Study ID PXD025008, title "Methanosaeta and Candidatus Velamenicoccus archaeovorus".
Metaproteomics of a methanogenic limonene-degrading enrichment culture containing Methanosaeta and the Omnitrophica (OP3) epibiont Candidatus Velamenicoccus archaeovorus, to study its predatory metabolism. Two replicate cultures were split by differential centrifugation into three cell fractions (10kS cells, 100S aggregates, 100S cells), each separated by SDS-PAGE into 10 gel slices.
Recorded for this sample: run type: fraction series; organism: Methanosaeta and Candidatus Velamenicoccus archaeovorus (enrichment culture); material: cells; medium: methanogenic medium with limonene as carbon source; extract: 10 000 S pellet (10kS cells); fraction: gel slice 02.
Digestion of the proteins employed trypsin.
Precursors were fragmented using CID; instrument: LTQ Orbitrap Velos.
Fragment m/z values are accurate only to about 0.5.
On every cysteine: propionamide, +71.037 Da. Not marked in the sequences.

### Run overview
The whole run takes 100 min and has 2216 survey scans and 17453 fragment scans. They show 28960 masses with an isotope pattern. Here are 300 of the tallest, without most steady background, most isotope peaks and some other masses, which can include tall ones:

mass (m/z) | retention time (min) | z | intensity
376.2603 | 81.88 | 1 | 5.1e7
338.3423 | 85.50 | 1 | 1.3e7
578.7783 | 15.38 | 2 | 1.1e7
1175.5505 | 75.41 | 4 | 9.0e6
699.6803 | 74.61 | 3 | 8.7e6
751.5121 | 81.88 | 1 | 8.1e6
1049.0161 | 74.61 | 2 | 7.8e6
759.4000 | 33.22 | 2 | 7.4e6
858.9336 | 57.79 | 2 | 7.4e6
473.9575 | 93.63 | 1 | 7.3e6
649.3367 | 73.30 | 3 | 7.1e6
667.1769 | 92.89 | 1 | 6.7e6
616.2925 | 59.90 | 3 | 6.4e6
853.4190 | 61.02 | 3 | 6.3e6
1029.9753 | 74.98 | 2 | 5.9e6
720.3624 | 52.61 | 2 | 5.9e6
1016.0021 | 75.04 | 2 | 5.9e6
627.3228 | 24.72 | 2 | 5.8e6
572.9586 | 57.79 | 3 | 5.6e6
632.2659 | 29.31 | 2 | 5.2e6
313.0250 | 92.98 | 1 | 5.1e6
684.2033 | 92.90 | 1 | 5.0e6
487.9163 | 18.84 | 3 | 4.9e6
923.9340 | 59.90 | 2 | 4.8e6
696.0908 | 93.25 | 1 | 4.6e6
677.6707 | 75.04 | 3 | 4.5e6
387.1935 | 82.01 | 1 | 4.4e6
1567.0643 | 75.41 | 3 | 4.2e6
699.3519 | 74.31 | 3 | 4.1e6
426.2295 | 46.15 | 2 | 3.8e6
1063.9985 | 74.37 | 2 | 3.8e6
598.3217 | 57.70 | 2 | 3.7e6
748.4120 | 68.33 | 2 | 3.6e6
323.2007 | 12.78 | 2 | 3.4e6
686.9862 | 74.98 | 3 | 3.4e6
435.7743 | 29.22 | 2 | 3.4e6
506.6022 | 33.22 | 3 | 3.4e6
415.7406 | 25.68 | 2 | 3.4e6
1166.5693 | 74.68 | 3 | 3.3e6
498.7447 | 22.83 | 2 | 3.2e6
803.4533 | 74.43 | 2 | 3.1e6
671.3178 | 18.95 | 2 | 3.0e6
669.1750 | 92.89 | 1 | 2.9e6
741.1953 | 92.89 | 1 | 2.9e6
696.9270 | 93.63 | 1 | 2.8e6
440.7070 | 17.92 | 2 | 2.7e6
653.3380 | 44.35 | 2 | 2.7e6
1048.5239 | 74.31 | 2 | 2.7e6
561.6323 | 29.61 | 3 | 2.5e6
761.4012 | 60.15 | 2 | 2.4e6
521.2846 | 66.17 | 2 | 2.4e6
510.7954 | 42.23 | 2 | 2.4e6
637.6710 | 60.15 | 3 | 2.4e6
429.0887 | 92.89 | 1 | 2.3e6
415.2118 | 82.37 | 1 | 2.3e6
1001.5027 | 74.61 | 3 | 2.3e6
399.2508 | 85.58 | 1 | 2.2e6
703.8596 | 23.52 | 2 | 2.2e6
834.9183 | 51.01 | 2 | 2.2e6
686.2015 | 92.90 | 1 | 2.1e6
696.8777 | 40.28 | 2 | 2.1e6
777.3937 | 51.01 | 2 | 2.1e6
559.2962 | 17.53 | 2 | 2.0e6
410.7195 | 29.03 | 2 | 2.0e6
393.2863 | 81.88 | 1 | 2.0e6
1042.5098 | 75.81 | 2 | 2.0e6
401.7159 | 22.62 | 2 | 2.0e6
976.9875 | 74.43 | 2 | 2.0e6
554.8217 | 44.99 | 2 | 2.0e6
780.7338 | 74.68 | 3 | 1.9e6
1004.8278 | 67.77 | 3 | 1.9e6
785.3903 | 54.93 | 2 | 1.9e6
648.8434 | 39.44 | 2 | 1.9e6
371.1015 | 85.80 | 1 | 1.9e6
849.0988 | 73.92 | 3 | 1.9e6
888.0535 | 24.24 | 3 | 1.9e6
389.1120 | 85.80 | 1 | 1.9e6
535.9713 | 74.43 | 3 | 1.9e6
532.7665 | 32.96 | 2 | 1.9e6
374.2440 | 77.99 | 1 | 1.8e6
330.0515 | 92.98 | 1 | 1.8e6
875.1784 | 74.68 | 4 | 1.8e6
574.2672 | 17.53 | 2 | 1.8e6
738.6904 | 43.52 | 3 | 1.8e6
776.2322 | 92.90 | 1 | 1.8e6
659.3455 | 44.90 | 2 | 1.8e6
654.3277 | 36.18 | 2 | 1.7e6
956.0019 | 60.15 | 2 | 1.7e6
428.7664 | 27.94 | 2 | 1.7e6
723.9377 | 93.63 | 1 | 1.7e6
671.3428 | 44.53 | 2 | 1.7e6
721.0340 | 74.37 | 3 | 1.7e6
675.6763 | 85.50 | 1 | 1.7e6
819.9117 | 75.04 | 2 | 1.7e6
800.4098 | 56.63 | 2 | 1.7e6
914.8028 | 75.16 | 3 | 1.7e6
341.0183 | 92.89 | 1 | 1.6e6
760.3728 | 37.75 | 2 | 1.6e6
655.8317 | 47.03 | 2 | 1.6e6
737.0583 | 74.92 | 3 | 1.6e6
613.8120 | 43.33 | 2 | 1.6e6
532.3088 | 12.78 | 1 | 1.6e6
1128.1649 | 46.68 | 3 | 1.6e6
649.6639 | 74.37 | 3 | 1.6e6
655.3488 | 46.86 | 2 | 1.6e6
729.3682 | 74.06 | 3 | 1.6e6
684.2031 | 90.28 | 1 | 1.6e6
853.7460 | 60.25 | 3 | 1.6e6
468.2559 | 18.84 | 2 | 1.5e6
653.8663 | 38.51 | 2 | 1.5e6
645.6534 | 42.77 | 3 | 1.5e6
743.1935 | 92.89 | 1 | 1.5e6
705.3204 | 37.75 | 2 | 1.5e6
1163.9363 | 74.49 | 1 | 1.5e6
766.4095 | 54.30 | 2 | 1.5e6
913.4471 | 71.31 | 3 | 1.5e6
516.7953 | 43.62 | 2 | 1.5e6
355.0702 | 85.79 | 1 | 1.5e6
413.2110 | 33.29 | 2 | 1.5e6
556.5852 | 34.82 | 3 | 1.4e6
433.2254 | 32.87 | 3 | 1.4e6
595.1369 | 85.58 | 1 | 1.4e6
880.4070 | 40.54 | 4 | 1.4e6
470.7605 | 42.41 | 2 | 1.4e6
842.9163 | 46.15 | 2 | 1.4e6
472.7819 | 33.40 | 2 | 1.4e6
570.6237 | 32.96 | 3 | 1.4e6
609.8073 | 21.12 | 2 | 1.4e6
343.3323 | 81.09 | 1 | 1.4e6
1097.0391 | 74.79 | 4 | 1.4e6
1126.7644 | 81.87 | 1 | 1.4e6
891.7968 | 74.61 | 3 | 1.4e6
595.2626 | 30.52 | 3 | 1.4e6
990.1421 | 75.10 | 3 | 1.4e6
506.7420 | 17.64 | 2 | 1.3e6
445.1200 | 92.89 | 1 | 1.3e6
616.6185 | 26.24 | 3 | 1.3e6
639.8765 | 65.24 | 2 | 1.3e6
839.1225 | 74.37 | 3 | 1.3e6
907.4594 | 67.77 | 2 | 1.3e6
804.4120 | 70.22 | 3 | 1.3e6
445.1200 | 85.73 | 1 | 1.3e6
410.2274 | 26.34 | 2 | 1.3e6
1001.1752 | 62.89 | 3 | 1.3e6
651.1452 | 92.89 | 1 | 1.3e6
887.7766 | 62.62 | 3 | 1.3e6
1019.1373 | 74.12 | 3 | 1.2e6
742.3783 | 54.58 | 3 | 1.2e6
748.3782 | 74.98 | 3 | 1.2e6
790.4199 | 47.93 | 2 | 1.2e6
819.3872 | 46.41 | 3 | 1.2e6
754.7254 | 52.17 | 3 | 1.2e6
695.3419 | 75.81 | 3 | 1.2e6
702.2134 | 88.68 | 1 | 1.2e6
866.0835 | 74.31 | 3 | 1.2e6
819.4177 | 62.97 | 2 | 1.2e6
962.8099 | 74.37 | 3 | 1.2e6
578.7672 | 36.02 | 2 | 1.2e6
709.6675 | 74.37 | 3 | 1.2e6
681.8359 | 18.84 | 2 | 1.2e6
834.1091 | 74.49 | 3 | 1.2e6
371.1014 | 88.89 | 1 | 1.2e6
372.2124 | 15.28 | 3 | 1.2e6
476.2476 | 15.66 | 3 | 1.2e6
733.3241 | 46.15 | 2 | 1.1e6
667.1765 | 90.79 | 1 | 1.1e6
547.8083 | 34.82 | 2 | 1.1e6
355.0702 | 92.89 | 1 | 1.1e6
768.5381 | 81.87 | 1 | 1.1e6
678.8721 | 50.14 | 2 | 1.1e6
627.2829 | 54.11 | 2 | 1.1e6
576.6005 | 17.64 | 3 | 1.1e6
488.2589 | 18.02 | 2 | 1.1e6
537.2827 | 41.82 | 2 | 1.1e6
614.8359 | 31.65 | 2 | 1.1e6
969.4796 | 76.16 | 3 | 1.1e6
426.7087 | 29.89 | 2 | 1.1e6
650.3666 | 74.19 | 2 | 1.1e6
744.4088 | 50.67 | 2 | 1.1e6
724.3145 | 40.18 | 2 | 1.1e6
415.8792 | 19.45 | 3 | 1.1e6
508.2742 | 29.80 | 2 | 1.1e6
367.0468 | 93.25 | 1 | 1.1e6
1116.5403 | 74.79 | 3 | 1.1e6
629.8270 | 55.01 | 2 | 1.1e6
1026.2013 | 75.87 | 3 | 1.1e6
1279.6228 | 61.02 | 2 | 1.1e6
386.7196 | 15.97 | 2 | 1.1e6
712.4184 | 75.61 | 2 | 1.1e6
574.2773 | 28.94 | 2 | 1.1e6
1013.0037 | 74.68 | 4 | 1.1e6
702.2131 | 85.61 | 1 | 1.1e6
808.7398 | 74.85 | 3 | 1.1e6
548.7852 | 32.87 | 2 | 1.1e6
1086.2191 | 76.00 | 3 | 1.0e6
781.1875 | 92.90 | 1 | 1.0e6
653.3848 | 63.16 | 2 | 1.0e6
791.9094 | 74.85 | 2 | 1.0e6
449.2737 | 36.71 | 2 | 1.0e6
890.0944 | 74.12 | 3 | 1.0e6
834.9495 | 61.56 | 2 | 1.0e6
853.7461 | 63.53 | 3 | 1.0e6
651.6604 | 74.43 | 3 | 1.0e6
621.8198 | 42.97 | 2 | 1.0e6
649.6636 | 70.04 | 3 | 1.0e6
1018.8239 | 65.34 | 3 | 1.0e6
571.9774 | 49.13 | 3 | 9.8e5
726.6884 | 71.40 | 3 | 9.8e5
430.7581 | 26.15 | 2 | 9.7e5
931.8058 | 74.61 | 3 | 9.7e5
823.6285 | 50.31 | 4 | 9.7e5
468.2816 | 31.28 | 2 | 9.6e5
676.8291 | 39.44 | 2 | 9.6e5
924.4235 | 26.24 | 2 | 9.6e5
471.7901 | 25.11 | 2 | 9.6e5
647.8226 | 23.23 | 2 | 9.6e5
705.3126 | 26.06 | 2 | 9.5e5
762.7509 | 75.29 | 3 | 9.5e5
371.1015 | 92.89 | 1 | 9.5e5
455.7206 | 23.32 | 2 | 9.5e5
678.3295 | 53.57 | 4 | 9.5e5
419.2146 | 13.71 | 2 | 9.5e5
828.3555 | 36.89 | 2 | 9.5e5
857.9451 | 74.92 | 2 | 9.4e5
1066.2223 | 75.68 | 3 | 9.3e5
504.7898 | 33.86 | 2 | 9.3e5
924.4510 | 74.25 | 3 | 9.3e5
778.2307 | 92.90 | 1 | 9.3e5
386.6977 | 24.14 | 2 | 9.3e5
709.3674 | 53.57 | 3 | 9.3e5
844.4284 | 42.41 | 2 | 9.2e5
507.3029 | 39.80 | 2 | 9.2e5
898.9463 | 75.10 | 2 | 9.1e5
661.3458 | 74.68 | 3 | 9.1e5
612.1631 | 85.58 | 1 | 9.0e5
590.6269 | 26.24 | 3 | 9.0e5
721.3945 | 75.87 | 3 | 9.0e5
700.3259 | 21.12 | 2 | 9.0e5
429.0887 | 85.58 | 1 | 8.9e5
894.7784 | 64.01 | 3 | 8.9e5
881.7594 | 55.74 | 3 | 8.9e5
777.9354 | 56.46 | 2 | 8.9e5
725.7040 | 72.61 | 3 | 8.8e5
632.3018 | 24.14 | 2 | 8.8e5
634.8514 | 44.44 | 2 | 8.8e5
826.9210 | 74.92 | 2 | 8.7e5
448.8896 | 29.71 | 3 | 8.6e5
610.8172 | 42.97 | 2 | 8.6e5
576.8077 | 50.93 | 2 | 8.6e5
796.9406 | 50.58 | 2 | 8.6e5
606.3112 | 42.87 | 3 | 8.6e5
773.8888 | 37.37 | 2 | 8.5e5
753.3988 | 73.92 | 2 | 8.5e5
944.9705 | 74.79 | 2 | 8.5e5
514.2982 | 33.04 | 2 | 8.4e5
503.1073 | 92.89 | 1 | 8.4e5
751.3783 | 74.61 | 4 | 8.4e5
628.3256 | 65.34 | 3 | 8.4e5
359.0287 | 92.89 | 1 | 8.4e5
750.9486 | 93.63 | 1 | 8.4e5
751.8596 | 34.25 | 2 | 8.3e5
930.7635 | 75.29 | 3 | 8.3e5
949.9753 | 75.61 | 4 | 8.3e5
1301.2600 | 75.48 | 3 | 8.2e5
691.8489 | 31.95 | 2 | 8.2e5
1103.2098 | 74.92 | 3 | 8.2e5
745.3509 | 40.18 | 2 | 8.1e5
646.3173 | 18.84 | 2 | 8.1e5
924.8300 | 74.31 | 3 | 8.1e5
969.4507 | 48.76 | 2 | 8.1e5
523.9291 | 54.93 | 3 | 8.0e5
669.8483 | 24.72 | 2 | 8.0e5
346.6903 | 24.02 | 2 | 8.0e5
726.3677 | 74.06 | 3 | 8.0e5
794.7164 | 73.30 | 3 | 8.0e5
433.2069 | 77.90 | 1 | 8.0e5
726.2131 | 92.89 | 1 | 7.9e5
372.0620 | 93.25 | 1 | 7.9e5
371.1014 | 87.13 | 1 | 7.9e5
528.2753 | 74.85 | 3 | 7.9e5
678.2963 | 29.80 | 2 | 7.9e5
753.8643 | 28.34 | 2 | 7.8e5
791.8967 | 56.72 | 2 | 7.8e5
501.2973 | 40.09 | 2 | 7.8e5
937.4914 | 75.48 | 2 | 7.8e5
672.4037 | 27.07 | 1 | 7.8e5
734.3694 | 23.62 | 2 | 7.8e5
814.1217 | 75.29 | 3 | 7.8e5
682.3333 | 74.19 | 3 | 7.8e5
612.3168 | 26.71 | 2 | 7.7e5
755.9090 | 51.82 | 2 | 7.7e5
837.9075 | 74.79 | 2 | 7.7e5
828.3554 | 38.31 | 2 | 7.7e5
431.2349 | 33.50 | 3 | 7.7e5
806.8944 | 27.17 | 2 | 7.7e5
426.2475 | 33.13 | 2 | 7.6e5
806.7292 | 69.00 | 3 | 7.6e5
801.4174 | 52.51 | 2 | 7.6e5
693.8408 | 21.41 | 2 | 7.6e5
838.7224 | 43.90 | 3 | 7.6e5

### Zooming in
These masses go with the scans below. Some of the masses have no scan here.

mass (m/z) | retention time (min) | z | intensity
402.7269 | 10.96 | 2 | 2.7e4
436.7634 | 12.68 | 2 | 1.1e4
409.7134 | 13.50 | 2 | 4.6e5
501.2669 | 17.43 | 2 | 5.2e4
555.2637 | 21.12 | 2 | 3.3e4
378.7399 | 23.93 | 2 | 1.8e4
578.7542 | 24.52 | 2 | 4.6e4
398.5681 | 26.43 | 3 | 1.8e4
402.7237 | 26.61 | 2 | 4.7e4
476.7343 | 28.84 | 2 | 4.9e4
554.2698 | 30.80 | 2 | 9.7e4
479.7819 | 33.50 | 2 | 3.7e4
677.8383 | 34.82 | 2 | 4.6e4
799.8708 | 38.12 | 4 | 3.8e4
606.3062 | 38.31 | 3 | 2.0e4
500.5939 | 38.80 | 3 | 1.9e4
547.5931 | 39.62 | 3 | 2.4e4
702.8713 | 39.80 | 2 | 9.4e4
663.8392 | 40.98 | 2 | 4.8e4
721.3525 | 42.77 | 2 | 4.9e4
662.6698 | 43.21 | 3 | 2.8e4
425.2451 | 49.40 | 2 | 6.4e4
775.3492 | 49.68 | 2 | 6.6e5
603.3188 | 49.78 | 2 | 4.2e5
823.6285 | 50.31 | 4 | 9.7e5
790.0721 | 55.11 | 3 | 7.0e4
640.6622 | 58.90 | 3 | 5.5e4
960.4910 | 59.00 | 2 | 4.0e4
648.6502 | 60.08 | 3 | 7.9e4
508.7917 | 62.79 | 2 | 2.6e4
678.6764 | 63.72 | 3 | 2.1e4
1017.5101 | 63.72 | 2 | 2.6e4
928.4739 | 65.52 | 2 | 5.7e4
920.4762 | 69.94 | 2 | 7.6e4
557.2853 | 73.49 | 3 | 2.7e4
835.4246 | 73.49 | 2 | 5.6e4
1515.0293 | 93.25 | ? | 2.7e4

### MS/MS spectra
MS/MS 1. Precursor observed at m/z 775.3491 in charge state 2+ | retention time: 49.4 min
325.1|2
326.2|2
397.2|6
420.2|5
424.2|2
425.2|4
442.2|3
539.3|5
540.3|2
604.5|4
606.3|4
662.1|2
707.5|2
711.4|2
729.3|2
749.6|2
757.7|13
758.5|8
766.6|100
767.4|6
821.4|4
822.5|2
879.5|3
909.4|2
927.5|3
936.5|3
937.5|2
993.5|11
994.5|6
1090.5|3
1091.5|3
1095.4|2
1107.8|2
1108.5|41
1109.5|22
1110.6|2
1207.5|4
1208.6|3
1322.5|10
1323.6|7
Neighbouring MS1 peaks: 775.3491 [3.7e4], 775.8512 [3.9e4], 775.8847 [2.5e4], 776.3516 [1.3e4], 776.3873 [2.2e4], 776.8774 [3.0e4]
Labelled peaks: no ion series assigned
Proposed peptide: no confident match

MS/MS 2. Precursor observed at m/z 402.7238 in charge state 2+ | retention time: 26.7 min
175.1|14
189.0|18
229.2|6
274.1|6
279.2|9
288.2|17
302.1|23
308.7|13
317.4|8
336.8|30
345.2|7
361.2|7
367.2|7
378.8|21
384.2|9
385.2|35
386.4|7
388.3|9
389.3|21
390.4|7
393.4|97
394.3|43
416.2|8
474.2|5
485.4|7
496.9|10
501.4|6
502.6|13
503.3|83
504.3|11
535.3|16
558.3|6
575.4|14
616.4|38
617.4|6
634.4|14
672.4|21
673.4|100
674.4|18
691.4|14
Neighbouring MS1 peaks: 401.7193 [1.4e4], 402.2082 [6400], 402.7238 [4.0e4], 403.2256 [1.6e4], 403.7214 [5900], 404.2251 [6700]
Labelled peaks: 175.1: y_1; 288.2: y_2; 389.3: y_3; 503.3: y_4; 616.4: y_5; 308.7: y_5²⁺; 673.4: y_6; 189.0: b_2; 302.1: b_3; 416.2: b_4; 485.4: y_4-H2O; 274.1: a_3; 393.4: precursor-H2O²⁺; 390.4: y_3 iso1; 504.3: y_4 iso1; 617.4: y_5 iso1; 674.4: y_6 iso1
Proposed peptide: MGINTLR
Confidence: 99%

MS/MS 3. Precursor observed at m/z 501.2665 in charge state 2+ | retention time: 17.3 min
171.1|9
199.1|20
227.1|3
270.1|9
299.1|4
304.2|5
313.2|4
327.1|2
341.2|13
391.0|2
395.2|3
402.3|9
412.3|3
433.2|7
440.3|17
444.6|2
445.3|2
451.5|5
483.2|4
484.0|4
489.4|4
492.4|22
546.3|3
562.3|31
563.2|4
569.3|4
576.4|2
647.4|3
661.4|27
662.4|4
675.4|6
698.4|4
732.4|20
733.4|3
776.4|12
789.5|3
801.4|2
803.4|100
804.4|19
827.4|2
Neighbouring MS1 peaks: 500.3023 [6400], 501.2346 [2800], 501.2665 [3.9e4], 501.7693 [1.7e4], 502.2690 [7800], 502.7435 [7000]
Labelled peaks: 304.2: y_2; 433.2: y_3; 562.3: y_4; 661.4: y_5; 732.4: y_6; 803.4: y_7; 402.3: y_7²⁺; 199.1: b_2; 270.1: b_3; 341.2: b_4; 440.3: b_5; 569.3: b_6; 698.4: b_7; 827.4: b_8; 171.1: a_2; 313.2: a_4; 412.3: a_5; 492.4: precursor-H2O²⁺; 563.2: y_4 iso1; 662.4: y_5 iso1; 733.4: y_6 iso1; 804.4: y_7 iso1
Proposed peptide: VVAAVEEER
Confidence: 99%

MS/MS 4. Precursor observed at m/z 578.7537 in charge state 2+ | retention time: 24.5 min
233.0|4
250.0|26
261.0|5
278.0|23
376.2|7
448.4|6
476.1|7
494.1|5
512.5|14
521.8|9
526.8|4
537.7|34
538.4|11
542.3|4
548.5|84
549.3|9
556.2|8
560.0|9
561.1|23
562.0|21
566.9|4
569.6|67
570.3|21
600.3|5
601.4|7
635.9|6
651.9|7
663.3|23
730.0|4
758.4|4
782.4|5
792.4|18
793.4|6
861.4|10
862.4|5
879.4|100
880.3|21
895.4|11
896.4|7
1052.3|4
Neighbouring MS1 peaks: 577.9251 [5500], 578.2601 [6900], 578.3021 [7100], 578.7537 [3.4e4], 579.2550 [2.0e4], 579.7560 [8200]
Labelled peaks: 376.2: y_3; 663.3: y_5; 792.4: y_6; 879.4: y_7; 521.8: y_8²⁺; 278.0: b_2; 494.1: b_4; 895.4: b_7; 861.4: y_7-H2O; 261.0: b_2-NH3; 476.1: b_4-H2O; 250.0: a_2; 569.6: precursor-H2O²⁺; 793.4: y_6 iso1; 880.3: y_7 iso1; 896.4: b_7 iso1
Proposed peptide: NYSETWNSR
Confidence: 99%

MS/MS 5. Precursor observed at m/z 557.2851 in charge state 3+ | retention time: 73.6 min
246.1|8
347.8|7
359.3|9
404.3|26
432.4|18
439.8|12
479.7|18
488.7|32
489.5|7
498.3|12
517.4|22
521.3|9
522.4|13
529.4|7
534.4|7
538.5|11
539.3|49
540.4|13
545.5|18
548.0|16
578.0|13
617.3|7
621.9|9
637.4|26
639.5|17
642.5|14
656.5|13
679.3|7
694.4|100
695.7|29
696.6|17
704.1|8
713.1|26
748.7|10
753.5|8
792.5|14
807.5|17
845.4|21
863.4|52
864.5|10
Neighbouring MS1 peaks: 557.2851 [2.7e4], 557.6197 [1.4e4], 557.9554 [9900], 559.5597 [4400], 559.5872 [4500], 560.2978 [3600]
Labelled peaks: 359.3: y_3; 522.4: y_4; 637.4: y_5; 694.4: y_6; 347.8: y_6²⁺; 807.5: y_7; 404.3: y_7²⁺; 439.8: y_8²⁺; 578.0: y_10²⁺; 642.5: y_11²⁺; 679.3: b_6; 792.5: b_7; 863.4: b_8; 432.4: b_8²⁺; 488.7: b_9²⁺; 517.4: b_10²⁺; 656.5: b_12²⁺; 713.1: b_13²⁺; 748.7: b_14²⁺; 498.3: b_5-H2O; 845.4: b_8-H2O; 704.1: b_13-H2O²⁺; 246.1: y_2 or a_3; 864.5: b_8 iso1
Proposed peptide: ESGLEYLAIGDYLAR
Confidence: 99%

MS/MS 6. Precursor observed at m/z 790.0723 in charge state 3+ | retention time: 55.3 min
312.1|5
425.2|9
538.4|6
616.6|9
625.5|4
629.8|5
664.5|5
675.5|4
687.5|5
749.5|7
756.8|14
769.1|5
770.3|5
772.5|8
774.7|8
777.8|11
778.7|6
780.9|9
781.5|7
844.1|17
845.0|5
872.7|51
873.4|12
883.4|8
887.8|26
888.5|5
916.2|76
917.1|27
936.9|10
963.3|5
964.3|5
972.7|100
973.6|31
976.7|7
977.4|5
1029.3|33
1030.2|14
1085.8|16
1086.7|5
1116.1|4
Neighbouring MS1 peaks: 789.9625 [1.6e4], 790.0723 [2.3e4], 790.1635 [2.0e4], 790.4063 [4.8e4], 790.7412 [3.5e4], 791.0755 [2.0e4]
Labelled peaks: 629.8: y_10²⁺; 687.5: y_11²⁺; 844.1: y_14²⁺; 872.7: y_15²⁺; 916.2: y_16²⁺; 972.7: y_17²⁺; 1029.3: y_18²⁺; 1085.8: y_19²⁺; 756.8: y_20³⁺; 312.1: b_3; 425.2: b_4; 538.4: b_5; 625.5: b_6; 664.5: b_7-H2O
Proposed peptide: TPLIISGPTDDSVDKYYTINR
Confidence: 90%

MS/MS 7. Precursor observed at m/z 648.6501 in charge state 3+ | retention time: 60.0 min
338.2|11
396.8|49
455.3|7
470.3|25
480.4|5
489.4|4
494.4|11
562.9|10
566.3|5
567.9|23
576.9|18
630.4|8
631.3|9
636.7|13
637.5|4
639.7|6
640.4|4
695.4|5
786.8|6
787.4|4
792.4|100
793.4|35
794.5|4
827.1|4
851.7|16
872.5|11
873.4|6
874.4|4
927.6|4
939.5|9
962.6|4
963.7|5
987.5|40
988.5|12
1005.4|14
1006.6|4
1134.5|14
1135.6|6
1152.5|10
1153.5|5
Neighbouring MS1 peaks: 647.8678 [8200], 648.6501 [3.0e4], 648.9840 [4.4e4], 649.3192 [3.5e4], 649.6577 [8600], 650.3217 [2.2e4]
Labelled peaks: 338.2: y_2; 566.3: y_4; 695.4: y_5; 792.4: y_6; 396.8: y_6²⁺; 939.5: y_7; 470.3: y_7²⁺; 786.8: y_12²⁺; 851.7: y_13²⁺; 1005.4: b_8; 1152.5: b_9; 576.9: b_9²⁺; 987.5: b_8-H2O; 494.4: b_8-H2O²⁺; 1134.5: b_9-H2O; 567.9: b_9-H2O²⁺ or y_13³⁺; 793.4: y_6 iso1; 988.5: b_8-H2O iso1; 1006.6: b_8 iso1; 1135.6: b_9-H2O iso1; 1153.5: b_9 iso1
Proposed peptide: ELEYKDNIFPEIDYR
Confidence: 99%

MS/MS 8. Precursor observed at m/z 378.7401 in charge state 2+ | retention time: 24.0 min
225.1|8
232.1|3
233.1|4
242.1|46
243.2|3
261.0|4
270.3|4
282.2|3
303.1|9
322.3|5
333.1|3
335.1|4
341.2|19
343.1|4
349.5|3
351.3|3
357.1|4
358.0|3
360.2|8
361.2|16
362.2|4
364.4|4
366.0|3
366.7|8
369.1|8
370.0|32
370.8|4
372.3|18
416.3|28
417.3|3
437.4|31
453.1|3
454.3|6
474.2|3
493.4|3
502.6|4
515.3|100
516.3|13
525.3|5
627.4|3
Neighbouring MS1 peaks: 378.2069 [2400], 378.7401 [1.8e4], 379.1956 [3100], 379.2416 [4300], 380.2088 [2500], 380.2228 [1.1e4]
Labelled peaks: 232.1: y_2; 303.1: y_3; 416.3: y_4; 515.3: y_5; 242.1: b_2; 341.2: b_3; 454.3: b_4; 525.3: b_5; 225.1: b_2-NH3; 370.0: precursor-H2O²⁺; 417.3: y_4 iso1; 516.3: y_5 iso1
Proposed peptide: LQVLAGR
Confidence: 90%

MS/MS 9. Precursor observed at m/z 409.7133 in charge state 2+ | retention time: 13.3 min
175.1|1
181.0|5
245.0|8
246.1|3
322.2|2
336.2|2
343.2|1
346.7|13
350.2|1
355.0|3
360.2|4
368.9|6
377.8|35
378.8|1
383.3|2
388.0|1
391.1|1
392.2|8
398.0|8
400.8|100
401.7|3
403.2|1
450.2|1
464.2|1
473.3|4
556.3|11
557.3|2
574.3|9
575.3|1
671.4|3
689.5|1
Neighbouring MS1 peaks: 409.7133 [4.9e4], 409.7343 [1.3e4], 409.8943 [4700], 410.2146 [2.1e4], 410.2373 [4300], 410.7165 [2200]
Labelled peaks: no ion series assigned
Proposed peptide: no reliable match

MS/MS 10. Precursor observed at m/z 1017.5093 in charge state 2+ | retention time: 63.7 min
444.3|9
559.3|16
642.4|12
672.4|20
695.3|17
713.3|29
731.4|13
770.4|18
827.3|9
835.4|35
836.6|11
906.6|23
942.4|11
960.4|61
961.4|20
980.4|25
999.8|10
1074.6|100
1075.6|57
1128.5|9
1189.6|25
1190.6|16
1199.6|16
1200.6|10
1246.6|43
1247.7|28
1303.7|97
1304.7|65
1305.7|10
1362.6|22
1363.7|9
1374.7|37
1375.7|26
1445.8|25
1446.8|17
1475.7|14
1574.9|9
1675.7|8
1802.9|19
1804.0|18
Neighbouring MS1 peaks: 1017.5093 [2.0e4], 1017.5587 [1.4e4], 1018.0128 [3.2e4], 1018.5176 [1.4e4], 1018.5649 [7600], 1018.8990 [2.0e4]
Labelled peaks: 444.3: y_4; 559.3: y_5; 672.4: y_6; 835.4: y_7; 906.6: y_8; 1074.6: y_10; 1189.6: y_11; 1246.6: y_12; 1303.7: y_13; 1374.7: y_14; 1445.8: y_15; 1574.9: y_16; 1675.7: y_17; 731.4: b_8; 960.4: b_11; 1128.5: b_13; 1199.6: b_14; 1362.6: b_15; 1475.7: b_16; 1802.9: b_19; 642.4: b_7-H2O; 713.3: b_8-H2O; 770.4: b_9-H2O; 827.3: b_10-H2O; 942.4: b_11-H2O; 836.6: y_7 iso1; 961.4: b_11 iso1; 1075.6: y_10 iso1; 1190.6: y_11 iso1; 1200.6: b_14 iso1; 1247.7: y_12 iso1; 1304.7: y_13 iso1; 1363.7: b_15 iso1; 1375.7: y_14 iso1; 1446.8: y_15 iso1; 1804.0: b_19 iso1
Proposed peptide: TGTVTEAAGGDPAAYLDLVRG
Confidence: 99%

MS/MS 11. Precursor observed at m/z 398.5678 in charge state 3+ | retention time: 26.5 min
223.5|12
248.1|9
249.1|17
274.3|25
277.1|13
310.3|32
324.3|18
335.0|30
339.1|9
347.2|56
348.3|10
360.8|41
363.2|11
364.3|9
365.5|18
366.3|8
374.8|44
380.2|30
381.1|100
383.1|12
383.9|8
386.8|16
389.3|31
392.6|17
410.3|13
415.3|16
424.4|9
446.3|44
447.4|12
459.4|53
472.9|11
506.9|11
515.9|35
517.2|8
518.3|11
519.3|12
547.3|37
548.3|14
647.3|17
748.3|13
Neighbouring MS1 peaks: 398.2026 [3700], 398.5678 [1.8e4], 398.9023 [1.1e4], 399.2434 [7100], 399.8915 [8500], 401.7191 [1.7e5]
Labelled peaks: 248.1: y_2; 347.2: y_3; 446.3: y_4; 547.3: y_5; 274.3: y_5²⁺; 381.1: y_7²⁺; 459.4: y_8²⁺; 515.9: y_9²⁺; 277.1: b_2; 647.3: b_5; 748.3: b_6; 374.8: b_6²⁺; 424.4: b_7²⁺; 249.1: a_2; 415.3: b_7-H2O²⁺ or b_3-H2O; 392.6: precursor-H2O³⁺; 447.4: y_4 iso1
Proposed peptide: YLRDVTVVTK
Confidence: 99%

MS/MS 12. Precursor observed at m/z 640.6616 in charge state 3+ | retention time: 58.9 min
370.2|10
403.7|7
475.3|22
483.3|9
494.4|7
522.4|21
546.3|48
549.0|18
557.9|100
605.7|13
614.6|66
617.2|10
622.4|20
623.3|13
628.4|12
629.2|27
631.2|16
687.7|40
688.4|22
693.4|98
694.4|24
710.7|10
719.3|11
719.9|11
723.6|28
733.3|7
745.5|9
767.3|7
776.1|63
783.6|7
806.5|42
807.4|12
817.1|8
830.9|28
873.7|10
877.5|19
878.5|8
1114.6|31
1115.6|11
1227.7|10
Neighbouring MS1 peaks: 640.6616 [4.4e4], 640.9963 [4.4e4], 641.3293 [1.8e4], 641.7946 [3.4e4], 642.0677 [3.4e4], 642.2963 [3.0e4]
Labelled peaks: 475.3: y_4; 546.3: y_5; 693.4: y_6; 806.5: y_7; 403.7: y_7²⁺; 877.5: y_8; 617.2: y_11²⁺; 719.3: y_13²⁺; 776.1: y_14²⁺; 370.2: b_4; 483.3: b_5; 1114.6: b_11; 557.9: b_11²⁺; 1227.7: b_12; 614.6: b_12²⁺; 687.7: b_13²⁺; 723.6: b_14²⁺; 873.7: b_17²⁺; 494.4: y_9-H2O²⁺; 783.6: b_8-H2O; 549.0: b_11-H2O²⁺; 522.4: b_10²⁺ or b_6-H2O; 694.4: y_6 iso1; 807.4: y_7 iso1; 878.5: y_8 iso1; 1115.6: b_11 iso1
Proposed peptide: QGAIIGFNNQALFADNAR
Confidence: 90%

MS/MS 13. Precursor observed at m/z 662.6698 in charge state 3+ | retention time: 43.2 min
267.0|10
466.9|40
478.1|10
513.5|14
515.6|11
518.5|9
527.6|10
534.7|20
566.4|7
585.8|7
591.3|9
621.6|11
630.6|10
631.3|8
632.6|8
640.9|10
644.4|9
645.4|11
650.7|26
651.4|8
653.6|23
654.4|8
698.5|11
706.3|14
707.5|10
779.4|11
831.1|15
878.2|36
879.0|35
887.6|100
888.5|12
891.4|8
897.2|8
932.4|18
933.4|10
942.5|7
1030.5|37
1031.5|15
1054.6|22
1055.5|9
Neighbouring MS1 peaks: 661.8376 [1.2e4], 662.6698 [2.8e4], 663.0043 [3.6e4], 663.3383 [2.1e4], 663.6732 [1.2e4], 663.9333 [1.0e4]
Labelled peaks: 478.1: y_4; 591.3: y_5; 706.3: y_6; 932.4: y_8; 466.9: y_8²⁺; 831.1: y_14²⁺; 887.6: y_15²⁺; 1054.6: b_9; 527.6: b_9²⁺; 640.9: b_11²⁺; 698.5: b_12²⁺; 933.4: y_8 iso1; 1055.5: b_9 iso1
Proposed peptide: VILVREETNPEDIDGMR
Confidence: 90%

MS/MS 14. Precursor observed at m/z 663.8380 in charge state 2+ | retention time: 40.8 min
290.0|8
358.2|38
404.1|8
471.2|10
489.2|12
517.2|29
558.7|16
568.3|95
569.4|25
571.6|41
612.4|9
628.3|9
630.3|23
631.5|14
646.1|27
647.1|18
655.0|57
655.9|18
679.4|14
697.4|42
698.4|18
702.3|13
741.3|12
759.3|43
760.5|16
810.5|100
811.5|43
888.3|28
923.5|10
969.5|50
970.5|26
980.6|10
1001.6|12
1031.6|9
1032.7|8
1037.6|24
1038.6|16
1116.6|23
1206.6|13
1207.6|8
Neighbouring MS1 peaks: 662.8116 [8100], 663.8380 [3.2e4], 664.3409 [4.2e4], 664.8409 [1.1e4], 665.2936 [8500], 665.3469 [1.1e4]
Labelled peaks: 358.2: y_3; 471.2: y_4; 568.3: y_5; 697.4: y_6; 810.5: y_7; 923.5: y_8; 980.6: y_9; 1037.6: y_10; 290.0: b_2; 404.1: b_4; 517.2: b_5; 630.3: b_6; 759.3: b_7; 969.5: b_9; 679.4: y_6-H2O; 612.4: b_6-H2O; 741.3: b_7-H2O; 489.2: a_5; 655.0: precursor-H2O²⁺; 569.4: y_5 iso1; 698.4: y_6 iso1; 760.5: b_7 iso1; 811.5: y_7 iso1; 970.5: b_9 iso1; 1038.6: y_10 iso1
Proposed peptide: CDGGILEPLPNK
Confidence: 99%

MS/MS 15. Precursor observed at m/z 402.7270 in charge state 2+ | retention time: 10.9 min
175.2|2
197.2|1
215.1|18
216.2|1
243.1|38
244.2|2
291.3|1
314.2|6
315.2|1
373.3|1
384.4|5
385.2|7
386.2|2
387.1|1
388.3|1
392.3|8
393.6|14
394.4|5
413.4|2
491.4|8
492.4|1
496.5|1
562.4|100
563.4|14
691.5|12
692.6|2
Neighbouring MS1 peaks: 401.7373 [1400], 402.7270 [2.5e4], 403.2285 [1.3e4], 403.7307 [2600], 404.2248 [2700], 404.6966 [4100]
Labelled peaks: 291.3: y_3; 392.3: y_4; 491.4: y_5; 562.4: y_6; 691.5: y_7; 243.1: b_2; 314.2: b_3; 215.1: a_2; 393.6: precursor-H2O²⁺; 492.4: y_5 iso1; 563.4: y_6 iso1; 692.6: y_7 iso1
Proposed peptide: IEAVTSGK
Confidence: 99%

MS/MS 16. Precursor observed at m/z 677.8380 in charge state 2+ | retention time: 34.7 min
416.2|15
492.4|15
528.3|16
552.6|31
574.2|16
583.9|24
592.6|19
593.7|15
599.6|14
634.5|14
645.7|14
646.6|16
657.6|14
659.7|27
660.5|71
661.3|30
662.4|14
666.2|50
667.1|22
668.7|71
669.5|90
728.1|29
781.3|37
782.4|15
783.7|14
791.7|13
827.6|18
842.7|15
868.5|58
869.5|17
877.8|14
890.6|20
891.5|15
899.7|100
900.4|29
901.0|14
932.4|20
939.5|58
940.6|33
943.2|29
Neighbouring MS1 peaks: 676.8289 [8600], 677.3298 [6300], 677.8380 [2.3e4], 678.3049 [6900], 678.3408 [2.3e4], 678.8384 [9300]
Labelled peaks: 528.3: y_4; 781.3: y_7; 868.5: y_8; 939.5: y_9; 583.9: y_12²⁺; 634.5: y_13²⁺; 416.2: b_5; 574.2: b_7; 827.6: b_10; 668.7: precursor-H2O²⁺; 782.4: y_7 iso1; 869.5: y_8 iso1; 940.6: y_9 iso1
Proposed peptide: STGGIASGPVSFM(ox)K
Confidence: 99%

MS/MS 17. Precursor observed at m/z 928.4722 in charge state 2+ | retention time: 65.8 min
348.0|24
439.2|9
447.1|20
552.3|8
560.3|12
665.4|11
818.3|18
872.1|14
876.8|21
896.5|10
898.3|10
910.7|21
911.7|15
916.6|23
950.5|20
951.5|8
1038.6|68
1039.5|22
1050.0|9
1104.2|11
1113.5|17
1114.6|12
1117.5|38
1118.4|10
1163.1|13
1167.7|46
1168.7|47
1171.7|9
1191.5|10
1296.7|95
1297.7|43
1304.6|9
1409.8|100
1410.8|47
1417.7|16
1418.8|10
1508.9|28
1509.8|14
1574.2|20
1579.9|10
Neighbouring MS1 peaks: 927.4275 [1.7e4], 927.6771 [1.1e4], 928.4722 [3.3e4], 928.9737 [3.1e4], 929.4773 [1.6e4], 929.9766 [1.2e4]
Labelled peaks: 439.2: y_3; 552.3: y_4; 665.4: y_5; 1038.6: y_8; 1167.7: y_9; 1296.7: y_10; 1409.8: y_11; 1508.9: y_12; 1579.9: y_13; 348.0: b_3; 447.1: b_4; 560.3: b_5; 818.3: b_7; 1191.5: b_10; 1304.6: b_11; 1417.7: b_12; 1039.5: y_8 iso1; 1297.7: y_10 iso1; 1410.8: y_11 iso1; 1418.8: b_12 iso1; 1509.8: y_12 iso1
Proposed peptide: M(ox)EAVIEEPYILIYEK
Confidence: 99%

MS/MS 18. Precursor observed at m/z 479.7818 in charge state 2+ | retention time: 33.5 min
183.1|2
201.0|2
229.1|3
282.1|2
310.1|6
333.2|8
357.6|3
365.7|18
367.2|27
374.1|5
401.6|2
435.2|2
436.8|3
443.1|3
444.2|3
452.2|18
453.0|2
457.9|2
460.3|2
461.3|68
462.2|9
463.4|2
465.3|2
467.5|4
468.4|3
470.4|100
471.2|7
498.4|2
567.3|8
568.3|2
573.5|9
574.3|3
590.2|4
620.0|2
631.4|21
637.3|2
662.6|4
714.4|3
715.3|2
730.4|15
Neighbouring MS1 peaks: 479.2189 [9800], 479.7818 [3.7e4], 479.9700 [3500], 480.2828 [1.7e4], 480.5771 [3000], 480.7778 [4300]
Labelled peaks: 374.1: y_3; 461.3: y_4; 631.4: y_6; 730.4: y_7; 365.7: y_7²⁺; 229.1: b_2; 498.4: b_5; 444.2: y_4-NH3; 310.1: b_3-H2O; 367.2: b_4-H2O; 567.3: b_6-H2O; 470.4: precursor-H2O²⁺; 462.2: y_4 iso1; 568.3: b_6-H2O iso1
Proposed peptide: EVVGLSINK
Confidence: 99%

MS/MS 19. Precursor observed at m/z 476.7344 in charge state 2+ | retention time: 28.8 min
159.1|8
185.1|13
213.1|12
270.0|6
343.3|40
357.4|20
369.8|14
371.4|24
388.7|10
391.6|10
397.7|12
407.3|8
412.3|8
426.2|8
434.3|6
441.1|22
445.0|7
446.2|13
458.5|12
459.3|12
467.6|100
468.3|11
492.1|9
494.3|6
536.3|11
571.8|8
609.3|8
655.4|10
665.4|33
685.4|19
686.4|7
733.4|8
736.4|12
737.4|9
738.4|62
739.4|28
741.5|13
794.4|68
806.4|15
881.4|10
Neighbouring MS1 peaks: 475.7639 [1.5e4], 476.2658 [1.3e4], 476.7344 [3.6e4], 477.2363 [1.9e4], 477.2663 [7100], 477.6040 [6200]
Labelled peaks: 407.3: y_3; 536.3: y_4; 665.4: y_5; 794.4: y_6; 397.7: y_6²⁺; 881.4: y_7; 441.1: y_7²⁺; 159.1: b_2; 806.4: b_7; 270.0: b_3-H2O; 467.6: precursor-H2O²⁺
Proposed peptide: ASEEEFLK
Confidence: 99%

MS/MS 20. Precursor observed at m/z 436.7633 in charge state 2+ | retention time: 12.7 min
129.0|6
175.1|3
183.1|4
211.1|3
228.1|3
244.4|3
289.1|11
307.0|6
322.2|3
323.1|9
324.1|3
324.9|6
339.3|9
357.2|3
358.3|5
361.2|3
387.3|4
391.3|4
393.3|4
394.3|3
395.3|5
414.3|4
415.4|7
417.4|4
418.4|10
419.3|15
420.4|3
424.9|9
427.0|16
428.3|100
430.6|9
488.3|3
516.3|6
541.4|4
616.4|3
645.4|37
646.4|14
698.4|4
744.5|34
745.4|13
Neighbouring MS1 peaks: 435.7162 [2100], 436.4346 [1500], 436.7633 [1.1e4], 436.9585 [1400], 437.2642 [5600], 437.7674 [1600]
Labelled peaks: 175.1: y_1; 387.3: y_3; 516.3: y_4; 645.4: y_5; 323.1: y_5²⁺; 744.5: y_6; 228.1: b_2; 357.2: b_3; 698.4: b_6; 339.3: b_3-H2O; 646.4: y_5 iso1; 745.4: y_6 iso1
Proposed peptide: KVEEVIR
Confidence: 85%

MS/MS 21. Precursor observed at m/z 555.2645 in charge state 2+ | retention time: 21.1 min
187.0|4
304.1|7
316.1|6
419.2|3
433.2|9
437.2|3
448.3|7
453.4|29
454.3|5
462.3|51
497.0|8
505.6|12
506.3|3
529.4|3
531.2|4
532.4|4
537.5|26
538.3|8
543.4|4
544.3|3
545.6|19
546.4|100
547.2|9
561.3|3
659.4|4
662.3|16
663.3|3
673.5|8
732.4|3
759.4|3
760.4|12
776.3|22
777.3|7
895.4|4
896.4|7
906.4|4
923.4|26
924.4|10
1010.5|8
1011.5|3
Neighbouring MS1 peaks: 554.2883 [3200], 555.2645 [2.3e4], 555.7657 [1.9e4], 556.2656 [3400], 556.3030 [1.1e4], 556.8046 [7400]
Labelled peaks: 304.1: y_2; 433.2: y_3; 561.3: y_4; 662.3: y_5; 776.3: y_6; 923.4: y_7; 462.3: y_7²⁺; 1010.5: y_8; 505.6: y_8²⁺; 187.0: b_2; 448.3: b_4; 543.4: y_4-H2O; 759.4: y_6-NH3; 906.4: y_7-NH3; 453.4: y_7-H2O²⁺; 316.1: b_3-H2O; 659.4: b_6-H2O; 546.4: precursor-H2O²⁺; 663.3: y_5 iso1; 777.3: y_6 iso1; 924.4: y_7 iso1; 1011.5: y_8 iso1
Proposed peptide: VSFNTQEER
Confidence: 99%

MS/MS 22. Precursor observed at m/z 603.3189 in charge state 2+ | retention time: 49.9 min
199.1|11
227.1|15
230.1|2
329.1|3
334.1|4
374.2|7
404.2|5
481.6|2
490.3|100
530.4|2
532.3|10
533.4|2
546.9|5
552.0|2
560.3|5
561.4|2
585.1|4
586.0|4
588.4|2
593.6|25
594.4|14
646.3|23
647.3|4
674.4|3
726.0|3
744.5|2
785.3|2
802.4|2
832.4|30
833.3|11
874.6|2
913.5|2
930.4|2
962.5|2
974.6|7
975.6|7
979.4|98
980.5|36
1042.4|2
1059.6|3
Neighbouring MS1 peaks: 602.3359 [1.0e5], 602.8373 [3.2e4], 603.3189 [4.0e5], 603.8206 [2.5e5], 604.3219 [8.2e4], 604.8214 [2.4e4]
Labelled peaks: 404.2: y_4; 532.3: y_5; 646.3: y_6; 832.4: y_7; 979.4: y_8; 490.3: y_8²⁺; 546.9: y_9²⁺; 227.1: b_2; 374.2: b_3; 560.3: b_4; 674.4: b_5; 802.4: b_6; 930.4: b_8; 1059.6: b_9; 329.1: y_3-H2O; 785.3: b_6-NH3; 1042.4: b_9-NH3; 199.1: a_2; 533.4: y_5 iso1; 561.4: b_4 iso1; 647.3: y_6 iso1; 833.3: y_7 iso1; 980.5: y_8 iso1
Proposed peptide: LIFWNQGAEK
Confidence: 99%

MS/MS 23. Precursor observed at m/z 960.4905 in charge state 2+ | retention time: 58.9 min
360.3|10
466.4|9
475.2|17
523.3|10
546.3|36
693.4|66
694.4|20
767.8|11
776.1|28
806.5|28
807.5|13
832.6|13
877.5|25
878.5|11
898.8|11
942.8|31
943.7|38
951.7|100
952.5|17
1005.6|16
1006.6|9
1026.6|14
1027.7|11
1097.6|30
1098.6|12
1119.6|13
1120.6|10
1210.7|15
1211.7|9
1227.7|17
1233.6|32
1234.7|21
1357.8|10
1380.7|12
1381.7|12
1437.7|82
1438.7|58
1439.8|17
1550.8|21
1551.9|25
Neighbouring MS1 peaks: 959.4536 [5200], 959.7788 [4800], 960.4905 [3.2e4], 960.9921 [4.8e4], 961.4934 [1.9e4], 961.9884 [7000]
The same neutral mass as scan 12, at another charge and at about the same time. Recurring here: scan 12's b_12, y_4, y_5, y_6, y_7, y_8 and y_14²⁺.
Labelled peaks: 360.3: y_3; 475.2: y_4; 546.3: y_5; 693.4: y_6; 806.5: y_7; 877.5: y_8; 1005.6: y_9; 1119.6: y_10; 1233.6: y_11; 1380.7: y_12; 1437.7: y_13; 1550.8: y_14; 776.1: y_14²⁺; 832.6: y_15²⁺; 1227.7: b_12; 466.4: b_5-NH3; 523.3: b_6-NH3; 1026.6: b_10-NH3; 1097.6: b_11-NH3; 1210.7: b_12-NH3; 951.7: precursor-H2O²⁺; 694.4: y_6 iso1; 807.5: y_7 iso1; 878.5: y_8 iso1; 1006.6: y_9 iso1; 1027.7: b_10-NH3 iso1; 1098.6: b_11-NH3 iso1; 1120.6: y_10 iso1; 1211.7: b_12-NH3 iso1; 1234.7: y_11 iso1; 1381.7: y_12 iso1; 1438.7: y_13 iso1; 1551.9: y_14 iso1
Proposed peptide: QGAIIGFNNQALFADNAR
Confidence: 99%

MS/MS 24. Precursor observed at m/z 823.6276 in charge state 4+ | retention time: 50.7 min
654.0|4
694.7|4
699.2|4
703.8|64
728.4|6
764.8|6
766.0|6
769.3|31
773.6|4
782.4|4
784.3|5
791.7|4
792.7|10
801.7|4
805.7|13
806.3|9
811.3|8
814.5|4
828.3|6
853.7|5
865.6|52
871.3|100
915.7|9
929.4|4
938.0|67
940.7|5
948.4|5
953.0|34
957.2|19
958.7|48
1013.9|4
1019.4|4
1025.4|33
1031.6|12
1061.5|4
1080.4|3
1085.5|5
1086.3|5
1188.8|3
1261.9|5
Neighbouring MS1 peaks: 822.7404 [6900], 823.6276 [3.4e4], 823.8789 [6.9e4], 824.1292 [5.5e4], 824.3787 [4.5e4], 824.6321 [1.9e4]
Labelled peaks: no ion series assigned
Proposed peptide: unknown

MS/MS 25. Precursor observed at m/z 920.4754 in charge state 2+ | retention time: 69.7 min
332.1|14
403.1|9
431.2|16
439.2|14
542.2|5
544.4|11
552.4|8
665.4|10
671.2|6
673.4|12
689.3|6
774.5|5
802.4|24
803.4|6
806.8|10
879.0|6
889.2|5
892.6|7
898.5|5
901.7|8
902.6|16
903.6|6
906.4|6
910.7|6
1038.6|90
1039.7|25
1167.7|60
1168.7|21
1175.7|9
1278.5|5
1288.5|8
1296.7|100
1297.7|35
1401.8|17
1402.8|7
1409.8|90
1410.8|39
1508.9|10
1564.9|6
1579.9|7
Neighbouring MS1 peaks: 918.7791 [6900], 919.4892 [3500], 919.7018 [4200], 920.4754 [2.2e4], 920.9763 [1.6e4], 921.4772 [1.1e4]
Compared with scan 17, the neutral mass is about 15.99 Da lighter. The peaks in common include that scan's y_4, y_5, y_8, y_9, y_10, y_11, y_12 and y_13. Shifted by that mass: scan 17's b_3 to 332.1, b_4 to 431.2, b_5 to 544.4, b_7 to 802.4, b_10 to 1175.7.
Labelled peaks: 439.2: y_3; 552.4: y_4; 665.4: y_5; 1038.6: y_8; 1167.7: y_9; 1296.7: y_10; 1409.8: y_11; 1508.9: y_12; 1579.9: y_13; 332.1: b_3; 431.2: b_4; 544.4: b_5; 673.4: b_6; 802.4: b_7; 1175.7: b_10; 1401.8: b_12; 1564.9: b_13; 403.1: a_4; 774.5: a_7; 803.4: b_7 iso1; 1039.7: y_8 iso1; 1168.7: y_9 iso1; 1297.7: y_10 iso1; 1402.8: b_12 iso1; 1410.8: y_11 iso1
Proposed peptide: MEAVIEEPYILIYEK
Confidence: 99%

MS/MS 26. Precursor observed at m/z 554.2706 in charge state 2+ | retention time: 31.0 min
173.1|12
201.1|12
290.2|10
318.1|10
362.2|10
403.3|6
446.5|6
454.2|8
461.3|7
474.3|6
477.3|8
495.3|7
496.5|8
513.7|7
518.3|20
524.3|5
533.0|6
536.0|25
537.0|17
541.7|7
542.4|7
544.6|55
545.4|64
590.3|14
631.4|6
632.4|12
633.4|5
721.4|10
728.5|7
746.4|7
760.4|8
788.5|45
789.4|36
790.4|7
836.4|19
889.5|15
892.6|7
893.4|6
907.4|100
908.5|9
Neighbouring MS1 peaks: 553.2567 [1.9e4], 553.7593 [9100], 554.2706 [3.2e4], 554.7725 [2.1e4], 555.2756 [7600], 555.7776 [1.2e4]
Labelled peaks: 362.2: y_3; 461.3: y_4; 590.3: y_5; 721.4: y_6; 836.4: y_7; 907.4: y_8; 454.2: y_8²⁺; 201.1: b_2; 518.3: b_5; 746.4: b_7; 889.5: y_8-H2O; 728.5: b_7-H2O; 173.1: a_2; 545.4: precursor-H2O²⁺; 908.5: y_8 iso1
Proposed peptide: SIADMEVTNK
Confidence: 99%

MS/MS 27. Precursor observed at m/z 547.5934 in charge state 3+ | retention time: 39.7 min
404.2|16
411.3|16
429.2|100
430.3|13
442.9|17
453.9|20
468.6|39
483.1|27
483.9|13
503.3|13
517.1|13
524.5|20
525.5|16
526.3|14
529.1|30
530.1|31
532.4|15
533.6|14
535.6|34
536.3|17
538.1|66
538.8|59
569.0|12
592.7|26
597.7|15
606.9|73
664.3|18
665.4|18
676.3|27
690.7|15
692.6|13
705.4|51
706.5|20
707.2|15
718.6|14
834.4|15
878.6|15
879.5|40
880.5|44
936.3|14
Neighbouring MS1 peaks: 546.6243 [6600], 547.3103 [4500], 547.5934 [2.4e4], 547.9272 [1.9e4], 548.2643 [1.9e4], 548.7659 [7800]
Labelled peaks: 429.2: y_4; 705.4: y_6; 834.4: y_7; 676.3: b_6; 404.2: b_7²⁺; 936.3: b_8; 468.6: b_8²⁺; 606.9: b_10²⁺; 690.7: b_12²⁺; 411.3: y_4-H2O; 430.3: y_4 iso1
Proposed peptide: TKDEAMMEYLPANK
Confidence: 90%

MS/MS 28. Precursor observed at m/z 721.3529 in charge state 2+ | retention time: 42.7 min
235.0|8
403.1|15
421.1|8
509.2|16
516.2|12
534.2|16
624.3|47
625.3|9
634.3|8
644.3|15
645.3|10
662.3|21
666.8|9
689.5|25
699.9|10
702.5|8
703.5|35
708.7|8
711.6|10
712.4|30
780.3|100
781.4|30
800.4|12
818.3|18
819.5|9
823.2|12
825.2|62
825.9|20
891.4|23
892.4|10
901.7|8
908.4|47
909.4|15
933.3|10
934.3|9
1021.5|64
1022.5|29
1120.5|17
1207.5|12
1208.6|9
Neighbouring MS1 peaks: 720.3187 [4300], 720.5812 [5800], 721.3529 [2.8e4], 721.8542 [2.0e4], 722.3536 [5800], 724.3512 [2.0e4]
Labelled peaks: 509.2: y_4; 624.3: y_5; 780.3: y_7; 908.4: y_8; 1021.5: y_9; 1120.5: y_10; 1207.5: y_11; 235.0: b_2; 421.1: b_4; 534.2: b_5; 662.3: b_6; 818.3: b_8; 933.3: b_9; 891.4: y_8-NH3; 403.1: b_4-H2O; 516.2: b_5-H2O; 644.3: b_6-H2O; 702.5: b_7-NH3; 800.4: b_8-H2O; 634.3: a_6; 712.4: precursor-H2O²⁺; 625.3: y_5 iso1; 781.4: y_7 iso1; 819.5: b_8 iso1; 892.4: y_8-NH3 iso1; 909.4: y_8 iso1; 1022.5: y_9 iso1; 1208.6: y_11 iso1
Proposed peptide: M(ox)SSVLQGVDTNFK
Confidence: 99%

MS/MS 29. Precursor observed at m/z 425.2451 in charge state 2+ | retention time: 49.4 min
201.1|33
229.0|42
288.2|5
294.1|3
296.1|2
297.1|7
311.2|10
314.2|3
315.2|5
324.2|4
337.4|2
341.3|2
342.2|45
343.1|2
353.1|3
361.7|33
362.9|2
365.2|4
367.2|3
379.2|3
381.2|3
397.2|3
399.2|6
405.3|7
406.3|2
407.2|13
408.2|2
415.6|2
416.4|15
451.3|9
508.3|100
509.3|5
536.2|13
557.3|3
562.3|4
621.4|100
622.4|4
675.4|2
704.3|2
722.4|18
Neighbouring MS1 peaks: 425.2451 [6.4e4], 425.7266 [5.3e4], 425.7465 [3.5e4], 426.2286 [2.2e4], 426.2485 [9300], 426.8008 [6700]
Labelled peaks: 288.2: y_2; 451.3: y_3; 508.3: y_4; 621.4: y_5; 311.2: y_5²⁺; 229.0: b_2; 342.2: b_3; 399.2: b_4; 562.3: b_5; 675.4: b_6; 324.2: b_3-H2O; 381.2: b_4-H2O; 201.1: a_2; 314.2: a_3; 416.4: precursor-H2O²⁺; 509.3: y_4 iso1; 622.4: y_5 iso1
Proposed peptide: DLIGYIR
Confidence: 99%

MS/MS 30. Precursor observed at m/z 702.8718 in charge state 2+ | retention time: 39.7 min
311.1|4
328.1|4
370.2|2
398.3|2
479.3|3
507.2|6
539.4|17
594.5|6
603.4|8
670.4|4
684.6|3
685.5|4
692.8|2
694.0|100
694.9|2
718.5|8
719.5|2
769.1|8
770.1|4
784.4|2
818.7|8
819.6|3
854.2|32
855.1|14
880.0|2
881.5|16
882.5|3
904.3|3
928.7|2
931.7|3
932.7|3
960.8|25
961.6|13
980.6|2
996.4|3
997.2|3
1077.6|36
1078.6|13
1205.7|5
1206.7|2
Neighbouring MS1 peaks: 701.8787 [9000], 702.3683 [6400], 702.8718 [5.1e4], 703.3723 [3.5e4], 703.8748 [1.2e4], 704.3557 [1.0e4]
Labelled peaks: 603.4: y_5; 718.5: y_6; 881.5: y_7; 1077.6: y_9; 539.4: y_9²⁺; 1205.7: y_10; 328.1: b_3; 311.1: b_3-NH3; 507.2: b_5-NH3; 670.4: b_6-NH3; 784.4: b_7-H2O; 694.0: precursor-H2O²⁺; 719.5: y_6 iso1; 882.5: y_7 iso1; 1078.6: y_9 iso1; 1206.7: y_10 iso1
Proposed peptide: QAQPVYDETILK
Confidence: 99%

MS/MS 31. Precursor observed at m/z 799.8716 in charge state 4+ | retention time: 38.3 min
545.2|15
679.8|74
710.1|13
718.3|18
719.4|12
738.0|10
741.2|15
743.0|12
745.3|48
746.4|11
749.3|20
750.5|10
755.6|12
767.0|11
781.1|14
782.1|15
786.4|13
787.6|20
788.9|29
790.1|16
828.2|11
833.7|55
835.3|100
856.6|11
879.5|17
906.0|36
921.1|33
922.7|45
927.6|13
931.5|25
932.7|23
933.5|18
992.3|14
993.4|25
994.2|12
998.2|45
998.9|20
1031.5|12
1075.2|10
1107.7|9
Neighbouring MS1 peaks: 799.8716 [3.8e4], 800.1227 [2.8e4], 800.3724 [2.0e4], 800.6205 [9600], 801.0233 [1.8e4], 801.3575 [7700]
Labelled peaks: no ion series assigned
Proposed peptide: none found

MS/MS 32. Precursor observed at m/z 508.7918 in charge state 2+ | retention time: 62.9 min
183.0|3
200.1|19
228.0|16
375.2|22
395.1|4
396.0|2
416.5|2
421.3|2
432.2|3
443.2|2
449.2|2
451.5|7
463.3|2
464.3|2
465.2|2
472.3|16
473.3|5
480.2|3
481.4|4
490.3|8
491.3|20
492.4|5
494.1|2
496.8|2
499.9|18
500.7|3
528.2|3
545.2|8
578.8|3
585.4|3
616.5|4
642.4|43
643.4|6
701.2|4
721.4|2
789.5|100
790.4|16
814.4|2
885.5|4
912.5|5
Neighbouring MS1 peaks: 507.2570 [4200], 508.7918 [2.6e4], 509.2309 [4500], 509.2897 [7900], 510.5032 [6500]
Labelled peaks: 472.3: y_4; 585.4: y_5; 642.4: y_6; 789.5: y_7; 228.0: b_2; 432.2: b_4; 545.2: b_5; 885.5: y_8-NH3; 528.2: b_5-NH3; 200.1: a_2; 375.2: y_3 or b_3; 499.9: precursor-H2O²⁺; 473.3: y_4 iso1; 643.4: y_6 iso1; 790.4: y_7 iso1
Proposed peptide: NLFGLPLDK
Confidence: 99%

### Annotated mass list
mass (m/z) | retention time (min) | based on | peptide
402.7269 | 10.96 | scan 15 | IEAVTSGK
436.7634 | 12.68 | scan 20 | KVEEVIR
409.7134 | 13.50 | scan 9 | unlabelled
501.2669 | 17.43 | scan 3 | VVAAVEEER
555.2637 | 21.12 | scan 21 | VSFNTQEER
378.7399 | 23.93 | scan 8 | LQVLAGR
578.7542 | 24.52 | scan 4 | NYSETWNSR
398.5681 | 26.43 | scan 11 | YLRDVTVVTK
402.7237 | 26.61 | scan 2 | MGINTLR
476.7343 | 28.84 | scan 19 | ASEEEFLK
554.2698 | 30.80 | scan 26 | SIADMEVTNK
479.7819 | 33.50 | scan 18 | EVVGLSINK
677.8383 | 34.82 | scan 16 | STGGIASGPVSFM(ox)K
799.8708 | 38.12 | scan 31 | unlabelled
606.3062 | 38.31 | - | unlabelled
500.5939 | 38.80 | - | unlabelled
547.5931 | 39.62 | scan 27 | TKDEAMMEYLPANK
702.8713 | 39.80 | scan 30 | QAQPVYDETILK
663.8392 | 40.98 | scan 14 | CDGGILEPLPNK
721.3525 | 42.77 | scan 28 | M(ox)SSVLQGVDTNFK
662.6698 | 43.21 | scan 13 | VILVREETNPEDIDGMR
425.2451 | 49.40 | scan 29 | DLIGYIR
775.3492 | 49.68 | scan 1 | unlabelled
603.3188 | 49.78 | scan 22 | LIFWNQGAEK
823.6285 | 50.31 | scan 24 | unlabelled
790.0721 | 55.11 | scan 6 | TPLIISGPTDDSVDKYYTINR
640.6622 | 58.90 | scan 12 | QGAIIGFNNQALFADNAR
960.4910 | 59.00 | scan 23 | QGAIIGFNNQALFADNAR
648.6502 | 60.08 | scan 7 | ELEYKDNIFPEIDYR
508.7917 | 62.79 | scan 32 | NLFGLPLDK
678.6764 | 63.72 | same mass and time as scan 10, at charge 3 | TGTVTEAAGGDPAAYLDLVRG
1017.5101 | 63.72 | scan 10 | TGTVTEAAGGDPAAYLDLVRG
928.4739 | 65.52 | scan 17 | M(ox)EAVIEEPYILIYEK
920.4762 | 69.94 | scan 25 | MEAVIEEPYILIYEK
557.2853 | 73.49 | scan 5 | ESGLEYLAIGDYLAR
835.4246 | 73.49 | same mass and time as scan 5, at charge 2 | ESGLEYLAIGDYLAR
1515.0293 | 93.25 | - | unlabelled